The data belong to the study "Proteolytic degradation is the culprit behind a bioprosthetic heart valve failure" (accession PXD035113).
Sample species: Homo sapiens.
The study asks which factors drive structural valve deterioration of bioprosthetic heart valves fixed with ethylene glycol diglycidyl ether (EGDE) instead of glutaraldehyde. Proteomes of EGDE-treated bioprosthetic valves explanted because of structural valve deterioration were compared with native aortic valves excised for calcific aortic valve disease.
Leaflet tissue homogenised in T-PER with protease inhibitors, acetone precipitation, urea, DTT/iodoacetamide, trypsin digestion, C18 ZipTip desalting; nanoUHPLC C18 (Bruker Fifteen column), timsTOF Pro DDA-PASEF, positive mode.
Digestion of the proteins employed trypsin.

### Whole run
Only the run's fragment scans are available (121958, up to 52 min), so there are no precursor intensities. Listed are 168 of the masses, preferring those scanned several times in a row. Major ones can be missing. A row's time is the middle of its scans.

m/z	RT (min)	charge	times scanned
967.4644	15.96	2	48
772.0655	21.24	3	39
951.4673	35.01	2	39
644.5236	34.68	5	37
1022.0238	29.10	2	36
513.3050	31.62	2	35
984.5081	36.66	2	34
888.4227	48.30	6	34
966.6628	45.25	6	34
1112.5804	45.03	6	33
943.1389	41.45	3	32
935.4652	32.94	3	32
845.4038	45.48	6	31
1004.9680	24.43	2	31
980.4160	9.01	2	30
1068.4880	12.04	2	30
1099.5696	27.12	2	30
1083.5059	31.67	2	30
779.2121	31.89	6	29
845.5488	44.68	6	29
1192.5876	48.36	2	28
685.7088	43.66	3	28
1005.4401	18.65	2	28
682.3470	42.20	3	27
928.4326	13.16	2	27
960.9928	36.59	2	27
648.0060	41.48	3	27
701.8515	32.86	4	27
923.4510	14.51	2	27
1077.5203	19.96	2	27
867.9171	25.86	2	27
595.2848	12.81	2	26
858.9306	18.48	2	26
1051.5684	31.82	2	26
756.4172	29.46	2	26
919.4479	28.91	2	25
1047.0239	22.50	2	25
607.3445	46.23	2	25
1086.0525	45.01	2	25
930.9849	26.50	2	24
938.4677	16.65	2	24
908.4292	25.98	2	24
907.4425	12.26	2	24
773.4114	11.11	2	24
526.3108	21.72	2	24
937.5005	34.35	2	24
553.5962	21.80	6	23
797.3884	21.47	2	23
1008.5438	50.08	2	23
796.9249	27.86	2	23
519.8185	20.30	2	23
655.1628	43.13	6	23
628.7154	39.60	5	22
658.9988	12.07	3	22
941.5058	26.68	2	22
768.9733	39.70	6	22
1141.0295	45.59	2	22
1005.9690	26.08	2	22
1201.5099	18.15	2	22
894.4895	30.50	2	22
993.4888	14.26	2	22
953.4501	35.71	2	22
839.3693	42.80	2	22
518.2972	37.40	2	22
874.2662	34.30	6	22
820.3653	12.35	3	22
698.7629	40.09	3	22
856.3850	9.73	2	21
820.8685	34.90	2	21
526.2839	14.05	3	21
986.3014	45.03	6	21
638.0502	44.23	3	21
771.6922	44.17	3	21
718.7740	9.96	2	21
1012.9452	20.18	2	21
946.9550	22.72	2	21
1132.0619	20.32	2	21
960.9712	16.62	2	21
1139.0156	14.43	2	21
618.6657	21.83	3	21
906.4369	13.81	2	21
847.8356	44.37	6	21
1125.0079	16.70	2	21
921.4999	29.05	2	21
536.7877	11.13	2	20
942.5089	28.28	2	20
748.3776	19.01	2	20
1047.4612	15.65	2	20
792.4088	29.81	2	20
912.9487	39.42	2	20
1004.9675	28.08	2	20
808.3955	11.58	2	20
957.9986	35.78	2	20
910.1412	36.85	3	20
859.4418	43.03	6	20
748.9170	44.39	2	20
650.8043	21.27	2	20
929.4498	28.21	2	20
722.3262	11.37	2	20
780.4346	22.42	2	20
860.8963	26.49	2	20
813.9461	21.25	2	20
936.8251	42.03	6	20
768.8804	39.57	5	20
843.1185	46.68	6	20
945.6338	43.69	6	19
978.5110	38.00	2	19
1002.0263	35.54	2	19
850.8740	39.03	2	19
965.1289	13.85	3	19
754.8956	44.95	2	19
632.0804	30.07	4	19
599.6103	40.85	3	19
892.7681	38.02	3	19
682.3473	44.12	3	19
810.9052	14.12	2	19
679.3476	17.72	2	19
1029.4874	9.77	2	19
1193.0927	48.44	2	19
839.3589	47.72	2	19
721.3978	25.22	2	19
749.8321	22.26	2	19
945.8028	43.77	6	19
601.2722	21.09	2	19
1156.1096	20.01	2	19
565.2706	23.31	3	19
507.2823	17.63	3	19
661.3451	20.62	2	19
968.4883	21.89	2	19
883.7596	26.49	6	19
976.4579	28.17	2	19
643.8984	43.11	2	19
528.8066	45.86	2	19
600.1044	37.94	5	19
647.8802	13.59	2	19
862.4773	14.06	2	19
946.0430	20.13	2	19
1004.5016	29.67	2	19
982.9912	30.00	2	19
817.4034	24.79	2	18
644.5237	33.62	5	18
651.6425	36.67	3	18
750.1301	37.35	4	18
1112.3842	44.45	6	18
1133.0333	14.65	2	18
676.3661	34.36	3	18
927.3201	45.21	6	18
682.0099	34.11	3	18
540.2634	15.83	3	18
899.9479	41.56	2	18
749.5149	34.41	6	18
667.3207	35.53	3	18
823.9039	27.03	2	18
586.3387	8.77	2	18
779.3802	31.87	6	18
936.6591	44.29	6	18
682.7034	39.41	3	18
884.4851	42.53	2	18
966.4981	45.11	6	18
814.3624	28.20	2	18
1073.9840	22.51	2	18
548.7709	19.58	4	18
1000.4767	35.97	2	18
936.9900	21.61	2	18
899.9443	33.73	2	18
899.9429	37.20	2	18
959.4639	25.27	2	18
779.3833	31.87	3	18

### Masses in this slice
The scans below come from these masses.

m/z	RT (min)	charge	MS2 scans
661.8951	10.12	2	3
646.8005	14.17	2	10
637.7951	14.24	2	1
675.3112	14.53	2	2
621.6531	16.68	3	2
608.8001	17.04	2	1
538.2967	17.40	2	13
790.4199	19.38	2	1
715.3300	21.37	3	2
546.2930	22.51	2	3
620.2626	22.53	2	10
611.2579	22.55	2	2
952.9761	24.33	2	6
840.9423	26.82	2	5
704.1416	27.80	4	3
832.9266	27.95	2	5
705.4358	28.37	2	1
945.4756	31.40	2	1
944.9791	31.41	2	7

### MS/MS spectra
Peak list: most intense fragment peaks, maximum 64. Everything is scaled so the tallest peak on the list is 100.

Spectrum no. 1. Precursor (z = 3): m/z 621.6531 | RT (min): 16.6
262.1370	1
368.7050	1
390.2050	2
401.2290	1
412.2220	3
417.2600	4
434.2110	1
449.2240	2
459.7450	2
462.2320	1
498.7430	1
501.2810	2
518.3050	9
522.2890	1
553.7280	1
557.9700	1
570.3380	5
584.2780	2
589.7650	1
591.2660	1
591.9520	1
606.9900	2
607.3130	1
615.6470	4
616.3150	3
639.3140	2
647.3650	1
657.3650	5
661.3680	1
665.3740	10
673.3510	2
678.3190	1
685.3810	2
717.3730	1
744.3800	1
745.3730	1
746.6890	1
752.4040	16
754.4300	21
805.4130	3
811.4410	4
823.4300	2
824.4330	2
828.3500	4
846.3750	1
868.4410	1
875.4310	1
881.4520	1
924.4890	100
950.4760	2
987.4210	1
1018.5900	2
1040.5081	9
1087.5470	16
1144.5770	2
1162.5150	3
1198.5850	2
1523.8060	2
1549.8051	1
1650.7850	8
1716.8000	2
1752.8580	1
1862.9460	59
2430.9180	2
Interpretation: LVYREYTDASFTNRK [99%]
Fragment ions: 1862.9460 -> parent; 752.4040 -> y6; 665.3740 -> y5; 518.3050 -> y4; 1040.5081 -> b8; 1650.7850 -> y13; 615.6470 -> parent-H2O+++; 417.2600 -> y3; 412.2220 -> y7++; 824.4330 -> b6; 501.2810 -> y4-NH3; 823.4300 -> y7; 1198.5850 -> b10; 875.4310 -> y14++; 661.3680 -> b5; 647.3650 -> y5-H2O

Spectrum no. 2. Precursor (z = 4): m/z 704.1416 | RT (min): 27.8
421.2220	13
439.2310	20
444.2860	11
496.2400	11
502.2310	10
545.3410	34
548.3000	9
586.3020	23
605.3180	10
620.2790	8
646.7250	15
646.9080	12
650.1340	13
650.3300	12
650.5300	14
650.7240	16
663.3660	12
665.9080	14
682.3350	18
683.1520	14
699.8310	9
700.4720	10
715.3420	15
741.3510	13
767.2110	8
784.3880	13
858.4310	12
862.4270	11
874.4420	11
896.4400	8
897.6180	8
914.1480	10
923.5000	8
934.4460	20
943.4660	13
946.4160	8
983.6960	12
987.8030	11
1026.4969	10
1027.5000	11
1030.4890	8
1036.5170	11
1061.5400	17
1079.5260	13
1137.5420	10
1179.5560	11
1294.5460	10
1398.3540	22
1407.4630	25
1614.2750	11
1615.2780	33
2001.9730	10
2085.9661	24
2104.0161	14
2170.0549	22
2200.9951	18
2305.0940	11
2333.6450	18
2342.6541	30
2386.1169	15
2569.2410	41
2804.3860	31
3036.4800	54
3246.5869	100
Interpretation: MEAPAQLLFLLLLWLPDTTREIVM [50%]
Fragment ions: 1061.5400 -> y9; 741.3510 -> b7

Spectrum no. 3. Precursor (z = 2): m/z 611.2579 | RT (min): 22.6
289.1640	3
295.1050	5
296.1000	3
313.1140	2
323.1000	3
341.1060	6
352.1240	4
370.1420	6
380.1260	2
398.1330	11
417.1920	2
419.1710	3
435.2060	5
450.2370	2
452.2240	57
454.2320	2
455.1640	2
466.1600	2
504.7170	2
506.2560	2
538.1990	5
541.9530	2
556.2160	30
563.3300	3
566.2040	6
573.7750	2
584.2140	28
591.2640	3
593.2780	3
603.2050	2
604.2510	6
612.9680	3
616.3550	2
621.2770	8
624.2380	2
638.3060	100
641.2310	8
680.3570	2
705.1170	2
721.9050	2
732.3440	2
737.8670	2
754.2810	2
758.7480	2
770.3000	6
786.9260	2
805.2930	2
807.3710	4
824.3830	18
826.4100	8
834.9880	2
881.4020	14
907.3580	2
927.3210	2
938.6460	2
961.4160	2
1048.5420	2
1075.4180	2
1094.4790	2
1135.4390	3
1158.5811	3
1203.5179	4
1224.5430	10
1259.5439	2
Interpretation: [-18.0106]-EDGGGWWYNR [70%]
Fragment ions: 638.3060 -> y4; 452.2240 -> y3; 556.2160 -> a6; 584.2140 -> b6; 824.3830 -> y5; 881.4020 -> y6; 398.1330 -> b5; 621.2770 -> y4-NH3; 341.1060 -> b4; 770.3000 -> b7; 566.2040 -> b6-H2O; 435.2060 -> y3-NH3; 807.3710 -> y5-NH3; 289.1640 -> y2; 323.1000 -> b4-H2O; 380.1260 -> b5-H2O; 313.1140 -> a4

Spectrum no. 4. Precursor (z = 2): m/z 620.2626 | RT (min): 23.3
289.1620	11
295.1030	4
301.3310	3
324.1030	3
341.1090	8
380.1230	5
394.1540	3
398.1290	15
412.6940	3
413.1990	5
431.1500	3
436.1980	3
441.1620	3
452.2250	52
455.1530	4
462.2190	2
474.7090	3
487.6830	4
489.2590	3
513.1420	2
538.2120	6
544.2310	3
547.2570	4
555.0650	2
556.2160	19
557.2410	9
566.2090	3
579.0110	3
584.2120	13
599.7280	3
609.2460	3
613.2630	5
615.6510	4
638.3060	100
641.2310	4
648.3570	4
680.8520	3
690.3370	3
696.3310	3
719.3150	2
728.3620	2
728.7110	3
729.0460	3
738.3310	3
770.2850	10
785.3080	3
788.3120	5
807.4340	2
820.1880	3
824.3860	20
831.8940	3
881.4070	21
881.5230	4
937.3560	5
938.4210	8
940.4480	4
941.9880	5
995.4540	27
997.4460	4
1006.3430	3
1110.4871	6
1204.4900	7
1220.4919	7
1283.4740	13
Interpretation: EDGGGWWYNR [99%]
Fragment ions: 638.3060 -> y4; 452.2250 -> y3; 995.4540 -> y8; 881.4070 -> y6; 824.3860 -> y5; 398.1290 -> b5-H2O; 584.2120 -> b6-H2O; 289.1620 -> y2; 770.2850 -> b7-H2O; 938.4210 -> y7; 341.1090 -> b4-H2O; 1110.4871 -> y9; 788.3120 -> b7; 412.6940 -> y5++

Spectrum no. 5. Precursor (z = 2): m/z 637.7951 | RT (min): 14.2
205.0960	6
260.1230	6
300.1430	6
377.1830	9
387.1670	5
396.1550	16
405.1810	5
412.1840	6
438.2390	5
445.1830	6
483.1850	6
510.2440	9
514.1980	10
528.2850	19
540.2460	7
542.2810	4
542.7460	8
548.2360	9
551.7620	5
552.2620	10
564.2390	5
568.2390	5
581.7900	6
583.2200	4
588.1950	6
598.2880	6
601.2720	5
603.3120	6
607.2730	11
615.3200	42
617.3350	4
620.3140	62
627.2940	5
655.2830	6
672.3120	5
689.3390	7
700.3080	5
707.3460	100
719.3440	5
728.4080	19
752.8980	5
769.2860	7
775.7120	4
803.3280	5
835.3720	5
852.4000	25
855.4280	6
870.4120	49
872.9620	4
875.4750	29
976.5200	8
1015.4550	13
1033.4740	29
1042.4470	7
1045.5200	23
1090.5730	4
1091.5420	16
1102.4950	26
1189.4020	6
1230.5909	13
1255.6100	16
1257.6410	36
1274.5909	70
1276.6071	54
Interpretation: TAS[-18.0106]YYSPYGQR [80%]
Fragment ions: 707.3460 -> y6; 620.3140 -> y5; 870.4120 -> y7; 1033.4740 -> y8; 1102.4950 -> y9; 852.4000 -> y7-H2O; 396.1550 -> S[-18.0106]YY internal; 1015.4550 -> y8-H2O; 377.1830 -> a4; 542.7460 -> y9-H2O++; 540.2460 -> a5; 689.3390 -> y6-H2O; 483.1850 -> S[-18.0106]YYS internal; 387.1670 -> b4-H2O; 405.1810 -> b4; 568.2390 -> b5

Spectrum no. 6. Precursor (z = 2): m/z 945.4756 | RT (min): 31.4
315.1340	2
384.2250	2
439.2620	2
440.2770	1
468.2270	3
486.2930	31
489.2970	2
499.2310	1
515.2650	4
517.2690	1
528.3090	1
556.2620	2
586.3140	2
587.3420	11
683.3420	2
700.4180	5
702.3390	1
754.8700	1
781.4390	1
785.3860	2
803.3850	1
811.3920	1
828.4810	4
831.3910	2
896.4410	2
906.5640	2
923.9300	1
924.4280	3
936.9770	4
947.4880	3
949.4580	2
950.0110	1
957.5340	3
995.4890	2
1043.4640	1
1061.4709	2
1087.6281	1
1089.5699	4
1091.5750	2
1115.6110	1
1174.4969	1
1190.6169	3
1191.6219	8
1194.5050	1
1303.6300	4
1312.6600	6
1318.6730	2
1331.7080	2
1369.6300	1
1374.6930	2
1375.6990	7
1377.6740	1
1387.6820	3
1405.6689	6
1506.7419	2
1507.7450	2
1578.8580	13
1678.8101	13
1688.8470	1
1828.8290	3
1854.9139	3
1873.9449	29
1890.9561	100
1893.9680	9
Interpretation: VIGNMGQTMEQ[+0.9840]LTPELK [60%]; or VIGNMGQTMEQLTPELK picked at isotope +1 [15%]; or VIGNMGQ[+0.9840]TMEQLTPELK [5%]
Fragment ions (top candidate): 486.2930 -> y4; 587.3420 -> y5; 1375.6990 -> y12; 700.4180 -> y6; 1089.5699 -> y9; 515.2650 -> b5; 1190.6169 -> y10; 384.2250 -> b4; 1318.6730 -> y11; 1507.7450 -> y13 iso1; 1061.4709 -> b10; 1506.7419 -> y13; 1043.4640 -> b10-H2O

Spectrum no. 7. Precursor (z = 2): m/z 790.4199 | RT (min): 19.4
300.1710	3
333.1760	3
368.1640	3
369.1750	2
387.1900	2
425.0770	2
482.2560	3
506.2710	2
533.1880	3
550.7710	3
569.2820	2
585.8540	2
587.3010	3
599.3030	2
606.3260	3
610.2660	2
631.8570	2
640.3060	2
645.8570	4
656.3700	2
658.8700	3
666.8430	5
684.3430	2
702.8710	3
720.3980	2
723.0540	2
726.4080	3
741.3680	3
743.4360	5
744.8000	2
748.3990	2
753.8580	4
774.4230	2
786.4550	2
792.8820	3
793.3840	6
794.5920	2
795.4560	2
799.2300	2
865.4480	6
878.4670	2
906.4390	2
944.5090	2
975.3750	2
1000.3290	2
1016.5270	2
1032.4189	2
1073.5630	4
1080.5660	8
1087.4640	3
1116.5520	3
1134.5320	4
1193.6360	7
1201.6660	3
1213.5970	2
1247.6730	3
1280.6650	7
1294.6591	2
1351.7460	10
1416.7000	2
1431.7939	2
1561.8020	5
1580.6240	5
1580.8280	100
Interpretation: VEASISKANSFLGEK [99%]
Fragment ions: 1351.7460 -> y13; 1080.5660 -> y10; 1280.6650 -> y12; 1193.6360 -> y11; 865.4480 -> y8; 1247.6730 -> b12; 333.1760 -> y3; 587.3010 -> b6; 1116.5520 -> b11-H2O; 482.2560 -> b5-H2O; 1416.7000 -> b14-NH3; 369.1750 -> b4-H2O; 387.1900 -> b4; 569.2820 -> b6-H2O

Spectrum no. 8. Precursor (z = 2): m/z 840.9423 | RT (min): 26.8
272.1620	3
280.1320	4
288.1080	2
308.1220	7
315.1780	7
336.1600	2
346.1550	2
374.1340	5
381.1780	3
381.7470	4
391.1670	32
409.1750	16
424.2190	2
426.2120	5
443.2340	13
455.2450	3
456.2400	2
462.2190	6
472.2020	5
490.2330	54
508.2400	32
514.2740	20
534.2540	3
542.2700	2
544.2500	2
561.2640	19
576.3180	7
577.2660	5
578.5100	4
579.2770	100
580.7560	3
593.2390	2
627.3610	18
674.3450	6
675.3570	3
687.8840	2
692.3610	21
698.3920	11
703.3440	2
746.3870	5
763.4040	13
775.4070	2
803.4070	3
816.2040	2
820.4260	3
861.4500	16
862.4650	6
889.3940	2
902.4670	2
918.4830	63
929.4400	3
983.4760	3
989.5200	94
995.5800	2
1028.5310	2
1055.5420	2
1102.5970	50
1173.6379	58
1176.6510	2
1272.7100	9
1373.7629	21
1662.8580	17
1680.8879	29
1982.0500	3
Interpretation: not identified

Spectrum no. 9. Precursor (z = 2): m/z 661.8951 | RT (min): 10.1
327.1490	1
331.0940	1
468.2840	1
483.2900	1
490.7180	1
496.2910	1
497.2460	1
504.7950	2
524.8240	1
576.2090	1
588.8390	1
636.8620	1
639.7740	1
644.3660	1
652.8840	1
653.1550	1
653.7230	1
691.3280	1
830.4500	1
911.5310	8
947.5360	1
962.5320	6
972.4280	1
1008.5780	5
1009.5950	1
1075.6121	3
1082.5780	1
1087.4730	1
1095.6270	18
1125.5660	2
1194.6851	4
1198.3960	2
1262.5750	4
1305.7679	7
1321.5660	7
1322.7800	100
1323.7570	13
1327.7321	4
Interpretation: KVSPHSGVVALTK [99%]
Fragment ions: 1322.7800 -> parent; 1095.6270 -> y11; 911.5310 -> y9; 962.5320 -> b10; 1008.5780 -> y10; 1194.6851 -> y12; 1075.6121 -> b11; 504.7950 -> y10++; 652.8840 -> parent-H2O++; 588.8390 -> b12++; 496.2910 -> y10-NH3++

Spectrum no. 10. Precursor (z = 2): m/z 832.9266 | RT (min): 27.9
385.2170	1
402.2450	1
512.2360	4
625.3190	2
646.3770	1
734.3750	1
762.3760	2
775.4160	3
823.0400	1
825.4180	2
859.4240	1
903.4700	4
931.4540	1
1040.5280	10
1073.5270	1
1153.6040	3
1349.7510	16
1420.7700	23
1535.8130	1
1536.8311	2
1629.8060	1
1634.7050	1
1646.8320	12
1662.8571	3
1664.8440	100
Interpretation: EDAPVIHQEMIGGLR [99%]
Fragment ions: 1664.8440 -> parent; 1420.7700 -> y13; 1349.7510 -> y12; 1040.5280 -> y9; 903.4700 -> y8; 512.2360 -> b5; 1153.6040 -> y10; 775.4160 -> y7; 762.3760 -> b7; 625.3190 -> b6; 646.3770 -> y6; 1535.8130 -> y14; 402.2450 -> y4; 385.2170 -> y4-NH3

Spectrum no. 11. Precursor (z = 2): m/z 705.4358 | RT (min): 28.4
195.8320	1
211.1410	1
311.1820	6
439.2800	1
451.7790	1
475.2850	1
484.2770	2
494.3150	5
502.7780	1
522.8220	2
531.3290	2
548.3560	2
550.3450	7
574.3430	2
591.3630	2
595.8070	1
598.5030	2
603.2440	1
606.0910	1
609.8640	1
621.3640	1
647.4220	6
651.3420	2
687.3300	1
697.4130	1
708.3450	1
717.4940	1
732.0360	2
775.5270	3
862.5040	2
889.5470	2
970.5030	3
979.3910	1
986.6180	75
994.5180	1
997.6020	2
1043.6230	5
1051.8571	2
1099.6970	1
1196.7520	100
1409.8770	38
Interpretation: [+57.0215]-GVPIPNKVIFIR [70%]
Fragment ions: 1196.7520 -> y10; 986.6180 -> y8; 550.3450 -> y9++; 647.4220 -> y5; 775.5270 -> y6; 548.3560 -> y4; 889.5470 -> y7; 862.5040 -> b8; 531.3290 -> y4-NH3; 1099.6970 -> y9; 609.8640 -> b11-NH3++

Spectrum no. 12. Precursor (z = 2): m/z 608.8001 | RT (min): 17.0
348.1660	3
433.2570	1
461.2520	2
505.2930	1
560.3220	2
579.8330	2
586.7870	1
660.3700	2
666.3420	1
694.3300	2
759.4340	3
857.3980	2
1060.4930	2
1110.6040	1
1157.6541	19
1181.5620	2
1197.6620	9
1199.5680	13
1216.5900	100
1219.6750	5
Interpretation: RYGTCIYQGR [85%]
Fragment ions: 1216.5900 -> parent; 857.3980 -> b7; 1060.4930 -> y9; 694.3300 -> b6; 666.3420 -> a6

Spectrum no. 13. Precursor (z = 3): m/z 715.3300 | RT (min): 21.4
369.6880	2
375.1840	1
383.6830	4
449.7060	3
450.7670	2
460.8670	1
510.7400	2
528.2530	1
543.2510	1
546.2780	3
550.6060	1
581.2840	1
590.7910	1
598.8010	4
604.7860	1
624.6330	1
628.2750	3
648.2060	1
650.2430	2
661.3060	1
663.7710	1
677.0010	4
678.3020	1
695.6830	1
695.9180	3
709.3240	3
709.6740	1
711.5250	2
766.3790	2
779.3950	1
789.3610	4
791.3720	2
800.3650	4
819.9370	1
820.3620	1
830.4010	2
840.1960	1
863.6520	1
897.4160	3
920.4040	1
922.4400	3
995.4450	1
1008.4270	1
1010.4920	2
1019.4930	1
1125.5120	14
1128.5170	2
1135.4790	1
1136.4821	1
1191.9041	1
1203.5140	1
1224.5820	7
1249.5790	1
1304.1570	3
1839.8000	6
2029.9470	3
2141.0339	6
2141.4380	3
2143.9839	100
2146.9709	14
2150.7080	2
Interpretation: DRQQTHMLDVMQDHFSR [99%]
Fragment ions: 2143.9839 -> parent; 1125.5120 -> b9; 1224.5820 -> b10; 383.6830 -> b6++; 800.3650 -> y13-NH3++; 789.3610 -> y6; 546.2780 -> y4; 709.3240 -> parent-H2O+++; 1010.4920 -> b8; 920.4040 -> y7; 661.3060 -> y5; 528.2530 -> b4

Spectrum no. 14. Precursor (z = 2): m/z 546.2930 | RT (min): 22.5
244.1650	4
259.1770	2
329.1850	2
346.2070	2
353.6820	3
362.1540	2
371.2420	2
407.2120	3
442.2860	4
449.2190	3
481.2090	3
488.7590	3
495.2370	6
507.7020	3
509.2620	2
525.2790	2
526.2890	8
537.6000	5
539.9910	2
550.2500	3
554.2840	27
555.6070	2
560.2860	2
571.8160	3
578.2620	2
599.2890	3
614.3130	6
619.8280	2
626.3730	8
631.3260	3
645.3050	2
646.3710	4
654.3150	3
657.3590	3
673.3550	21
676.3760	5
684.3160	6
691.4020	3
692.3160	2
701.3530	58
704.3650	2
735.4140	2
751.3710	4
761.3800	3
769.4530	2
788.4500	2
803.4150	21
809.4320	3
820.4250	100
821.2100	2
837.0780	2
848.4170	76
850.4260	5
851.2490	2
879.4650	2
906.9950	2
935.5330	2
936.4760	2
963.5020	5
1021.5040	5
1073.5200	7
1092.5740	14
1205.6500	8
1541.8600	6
Interpretation: unknown

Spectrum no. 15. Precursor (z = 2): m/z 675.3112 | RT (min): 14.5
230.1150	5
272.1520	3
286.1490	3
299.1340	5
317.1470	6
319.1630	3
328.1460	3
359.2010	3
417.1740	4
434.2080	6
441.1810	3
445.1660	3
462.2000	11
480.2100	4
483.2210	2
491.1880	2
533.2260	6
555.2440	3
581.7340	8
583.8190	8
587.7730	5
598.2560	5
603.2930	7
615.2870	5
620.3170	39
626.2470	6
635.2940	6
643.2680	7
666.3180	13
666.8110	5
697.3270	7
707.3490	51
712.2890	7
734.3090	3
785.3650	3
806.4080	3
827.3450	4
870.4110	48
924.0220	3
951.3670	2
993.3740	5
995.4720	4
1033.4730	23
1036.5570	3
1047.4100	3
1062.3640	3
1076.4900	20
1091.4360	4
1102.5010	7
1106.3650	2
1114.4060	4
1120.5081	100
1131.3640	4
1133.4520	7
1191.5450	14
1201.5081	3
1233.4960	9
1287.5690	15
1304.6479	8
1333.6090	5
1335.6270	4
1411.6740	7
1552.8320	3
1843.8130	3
Interpretation: [+57.0215]-TASYYSPYGQR [65%]
Fragment ions: 1120.5081 -> y9; 707.3490 -> y6; 870.4110 -> y7; 620.3170 -> y5; 1033.4730 -> y8; 1191.5450 -> y10; 462.2000 -> b4-H2O; 603.2930 -> y5-NH3; 643.2680 -> b5; 1102.5010 -> y9-H2O; 712.2890 -> b6-H2O; 317.1470 -> b3; 299.1340 -> b3-H2O; 230.1150 -> b2; 480.2100 -> b4; 286.1490 -> y2-NH3

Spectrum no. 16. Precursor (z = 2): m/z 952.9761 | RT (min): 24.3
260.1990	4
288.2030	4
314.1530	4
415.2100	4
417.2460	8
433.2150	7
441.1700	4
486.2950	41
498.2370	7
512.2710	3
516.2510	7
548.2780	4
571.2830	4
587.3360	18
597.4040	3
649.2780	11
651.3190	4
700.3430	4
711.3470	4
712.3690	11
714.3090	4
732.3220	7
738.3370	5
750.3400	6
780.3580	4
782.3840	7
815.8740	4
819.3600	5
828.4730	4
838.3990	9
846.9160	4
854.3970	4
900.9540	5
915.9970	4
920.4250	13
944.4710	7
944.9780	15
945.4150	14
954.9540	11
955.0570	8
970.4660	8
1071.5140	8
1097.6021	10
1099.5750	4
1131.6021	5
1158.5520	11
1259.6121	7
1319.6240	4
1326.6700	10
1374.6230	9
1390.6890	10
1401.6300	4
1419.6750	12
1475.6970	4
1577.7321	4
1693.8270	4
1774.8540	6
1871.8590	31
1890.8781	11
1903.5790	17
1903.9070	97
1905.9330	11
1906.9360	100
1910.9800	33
Interpretation: VIGNMGQTM[+15.9949]EQLTPELK [90%]
Fragment ions: 486.2950 -> y4; 587.3360 -> y5; 944.9780 -> parent-NH3++ iso1; 1419.6750 -> b13; 1390.6890 -> y12; 838.3990 -> y15-NH3++; 498.2370 -> b5-NH3; 944.4710 -> parent-NH3++; 1401.6300 -> b13-H2O; 828.4730 -> y7; 846.9160 -> y15++; 260.1990 -> y2; 700.3430 -> b7

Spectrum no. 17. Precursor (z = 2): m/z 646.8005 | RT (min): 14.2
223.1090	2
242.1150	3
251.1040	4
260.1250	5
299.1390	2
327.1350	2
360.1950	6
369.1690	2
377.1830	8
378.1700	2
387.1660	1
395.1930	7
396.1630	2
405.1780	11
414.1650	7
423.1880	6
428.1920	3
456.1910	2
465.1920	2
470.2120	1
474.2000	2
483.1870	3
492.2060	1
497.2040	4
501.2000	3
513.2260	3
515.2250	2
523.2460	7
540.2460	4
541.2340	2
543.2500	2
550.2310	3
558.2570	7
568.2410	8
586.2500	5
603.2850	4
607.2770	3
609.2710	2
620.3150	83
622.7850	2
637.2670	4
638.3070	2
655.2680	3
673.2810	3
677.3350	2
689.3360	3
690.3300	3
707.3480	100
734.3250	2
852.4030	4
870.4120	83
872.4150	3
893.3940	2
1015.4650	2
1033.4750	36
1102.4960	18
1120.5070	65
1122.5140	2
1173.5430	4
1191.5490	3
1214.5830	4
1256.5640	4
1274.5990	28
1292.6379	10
Interpretation: TASYYSPYGQR [99%]
Fragment ions: 707.3480 -> y6; 870.4120 -> y7; 620.3150 -> y5; 1120.5070 -> y9; 1033.4750 -> y8; 1102.4960 -> y9-H2O; 405.1780 -> b4-H2O; 568.2410 -> b5-H2O; 414.1650 -> SYY internal; 395.1930 -> a4; 558.2570 -> a5; 423.1880 -> b4; 586.2500 -> b5; 260.1250 -> b3; 1173.5430 -> y10-H2O; 852.4030 -> y7-H2O; 603.2850 -> y5-NH3; 251.1040 -> SY internal; 242.1150 -> b3-H2O; 1191.5490 -> y10; 501.2000 -> SYYS internal; 689.3360 -> y6-H2O; 655.2680 -> b6-H2O; 673.2810 -> b6; 327.1350 -> YY internal; 223.1090 -> SY-CO internal; 1015.4650 -> y8-H2O; 299.1390 -> YY-CO internal

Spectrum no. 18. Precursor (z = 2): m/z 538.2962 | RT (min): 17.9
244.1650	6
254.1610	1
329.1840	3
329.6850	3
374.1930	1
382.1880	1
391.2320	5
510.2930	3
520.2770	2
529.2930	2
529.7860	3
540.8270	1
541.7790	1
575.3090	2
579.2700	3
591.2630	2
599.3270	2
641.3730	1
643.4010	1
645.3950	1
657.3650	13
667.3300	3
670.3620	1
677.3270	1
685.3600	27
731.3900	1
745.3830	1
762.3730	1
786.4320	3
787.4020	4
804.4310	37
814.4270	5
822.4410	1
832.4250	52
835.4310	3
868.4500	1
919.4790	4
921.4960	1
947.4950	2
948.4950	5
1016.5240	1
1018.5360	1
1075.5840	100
Interpretation: RPHFFFPK [95%]
Fragment ions: 1075.5840 -> parent; 832.4250 -> b6; 804.4310 -> a6; 685.3600 -> b5; 657.3650 -> a5; 244.1650 -> y2; 391.2320 -> y3; 814.4270 -> b6-H2O; 919.4790 -> y7; 529.7860 -> parent-NH3++; 579.2700 -> HFFF internal; 520.2770 -> b4-H2O; 529.2930 -> parent-H2O++; 822.4410 -> y6; 374.1930 -> b3-NH3; 382.1880 -> PHF internal; 254.1610 -> b2

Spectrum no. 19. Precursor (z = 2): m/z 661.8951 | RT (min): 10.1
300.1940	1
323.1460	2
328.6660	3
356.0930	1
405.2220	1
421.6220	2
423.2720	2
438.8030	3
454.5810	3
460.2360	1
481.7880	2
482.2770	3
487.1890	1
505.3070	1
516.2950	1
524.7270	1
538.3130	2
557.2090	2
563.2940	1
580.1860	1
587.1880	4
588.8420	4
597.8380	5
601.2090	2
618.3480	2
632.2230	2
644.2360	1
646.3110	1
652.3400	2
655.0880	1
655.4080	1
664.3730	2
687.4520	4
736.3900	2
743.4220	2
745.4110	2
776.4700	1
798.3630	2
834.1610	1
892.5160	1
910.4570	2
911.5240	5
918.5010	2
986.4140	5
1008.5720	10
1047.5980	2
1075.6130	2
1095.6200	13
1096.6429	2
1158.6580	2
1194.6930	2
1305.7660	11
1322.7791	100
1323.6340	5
The same precursor as scan 9 and at about the same time. Recurring here: that scan's b11, b12++, y9, y10, y11 and y12.
Interpretation: KVSPHSGVVALTK [99%]
Fragment ions: 1322.7791 -> parent; 1095.6200 -> y11; 1008.5720 -> y10; 597.8380 -> y12++; 911.5240 -> y9; 588.8420 -> b12++; 687.4520 -> y7; 1075.6130 -> b11; 1158.6580 -> b12-H2O; 1194.6930 -> y12; 538.3130 -> b11++; 618.3480 -> b6-H2O

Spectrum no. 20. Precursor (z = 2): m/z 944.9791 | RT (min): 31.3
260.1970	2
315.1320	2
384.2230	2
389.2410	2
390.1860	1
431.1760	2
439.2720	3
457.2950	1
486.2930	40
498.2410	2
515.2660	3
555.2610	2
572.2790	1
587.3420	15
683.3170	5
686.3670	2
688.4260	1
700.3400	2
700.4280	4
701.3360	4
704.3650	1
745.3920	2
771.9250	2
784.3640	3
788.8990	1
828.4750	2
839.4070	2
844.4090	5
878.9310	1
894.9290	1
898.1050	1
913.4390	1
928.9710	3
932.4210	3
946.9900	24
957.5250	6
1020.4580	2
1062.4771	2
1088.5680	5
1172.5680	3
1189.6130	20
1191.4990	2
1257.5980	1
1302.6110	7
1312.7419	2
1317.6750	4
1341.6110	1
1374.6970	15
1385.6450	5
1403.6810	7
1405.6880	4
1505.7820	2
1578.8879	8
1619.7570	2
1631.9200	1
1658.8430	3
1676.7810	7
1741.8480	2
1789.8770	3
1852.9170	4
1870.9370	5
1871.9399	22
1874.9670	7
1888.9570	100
Against scan 16, the neutral mass is about 15.99 Da lighter. Recurring here: scan 16's b7, y2, y4, y5 and y7. Shifted by that mass: that scan's b13 to 1403.6810, y12 to 1374.6970.
Interpretation: VIGNMGQTMEQLTPELK [99%]
Fragment ions: 1888.9570 -> parent; 486.2930 -> y4; 1189.6130 -> y10; 1374.6970 -> y12; 587.3420 -> y5; 1676.7810 -> y15; 1403.6810 -> b13; 1302.6110 -> b12; 957.5250 -> y8; 1088.5680 -> y9; 683.3170 -> b7-NH3; 1385.6450 -> b13-H2O; 1317.6750 -> y11; 700.4280 -> y6; 515.2660 -> b5; 784.3640 -> b8-NH3; 1172.5680 -> y10-NH3; 1789.8770 -> y16; 932.4210 -> b9; 384.2230 -> b4; 1619.7570 -> y14; 555.2610 -> b6-NH3; 260.1970 -> y2; 700.3400 -> b7; 828.4750 -> y7; 389.2410 -> y3; 498.2410 -> b5-NH3; 572.2790 -> b6

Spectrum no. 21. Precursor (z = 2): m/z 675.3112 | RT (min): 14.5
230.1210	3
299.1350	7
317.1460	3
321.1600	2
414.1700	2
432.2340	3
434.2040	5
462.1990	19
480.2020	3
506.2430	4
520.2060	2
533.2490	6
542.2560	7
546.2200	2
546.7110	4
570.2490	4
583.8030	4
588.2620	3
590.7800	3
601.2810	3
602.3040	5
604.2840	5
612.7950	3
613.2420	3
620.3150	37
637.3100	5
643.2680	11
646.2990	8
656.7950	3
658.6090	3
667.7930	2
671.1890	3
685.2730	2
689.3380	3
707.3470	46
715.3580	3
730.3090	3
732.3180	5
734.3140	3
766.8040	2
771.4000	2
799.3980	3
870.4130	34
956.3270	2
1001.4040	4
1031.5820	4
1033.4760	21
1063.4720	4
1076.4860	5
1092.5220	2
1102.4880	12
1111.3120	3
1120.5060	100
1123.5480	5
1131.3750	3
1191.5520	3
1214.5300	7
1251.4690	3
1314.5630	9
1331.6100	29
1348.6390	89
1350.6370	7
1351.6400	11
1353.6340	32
Compared with scan 17, this peptide measures about 57.02 Da heavier. Recurring here: that scan's y5, y6, y7, y8, y9 and y10. Moved by the same mass: that scan's b3 to 317.1460, b5 to 643.2680, b6 to 730.3090.
Interpretation: [+57.0215]-TASYYSPYGQR [85%]
Fragment ions: 1120.5060 -> y9; 707.3470 -> y6; 620.3150 -> y5; 870.4130 -> y7; 1033.4760 -> y8; 462.1990 -> b4-H2O; 1102.4880 -> y9-H2O; 643.2680 -> b5; 299.1350 -> b3-H2O; 506.2430 -> y4-NH3; 1191.5520 -> y10; 317.1460 -> b3; 730.3090 -> b6; 689.3380 -> y6-H2O

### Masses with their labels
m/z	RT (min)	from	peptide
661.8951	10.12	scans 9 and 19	KVSPHSGVVALTK
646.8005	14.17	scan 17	TASYYSPYGQR
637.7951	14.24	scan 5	TAS[-18.0106]YYSPYGQR (uncertain)
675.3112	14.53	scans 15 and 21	[+57.0215]-TASYYSPYGQR
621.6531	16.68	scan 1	LVYREYTDASFTNRK
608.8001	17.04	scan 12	RYGTCIYQGR
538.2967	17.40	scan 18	RPHFFFPK
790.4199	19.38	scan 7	VEASISKANSFLGEK
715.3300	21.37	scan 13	DRQQTHMLDVMQDHFSR
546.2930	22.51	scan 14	unknown
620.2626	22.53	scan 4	EDGGGWWYNR
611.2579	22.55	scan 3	[-18.0106]-EDGGGWWYNR (uncertain)
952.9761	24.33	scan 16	VIGNMGQTM[+15.9949]EQLTPELK
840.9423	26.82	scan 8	unknown
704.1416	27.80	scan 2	MEAPAQLLFLLLLWLPDTTREIVM (uncertain)
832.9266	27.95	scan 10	EDAPVIHQEMIGGLR
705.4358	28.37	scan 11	[+57.0215]-GVPIPNKVIFIR (uncertain)
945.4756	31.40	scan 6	VIGNMGQTMEQ[+0.9840]LTPELK (uncertain)
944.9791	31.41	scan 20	VIGNMGQTMEQLTPELK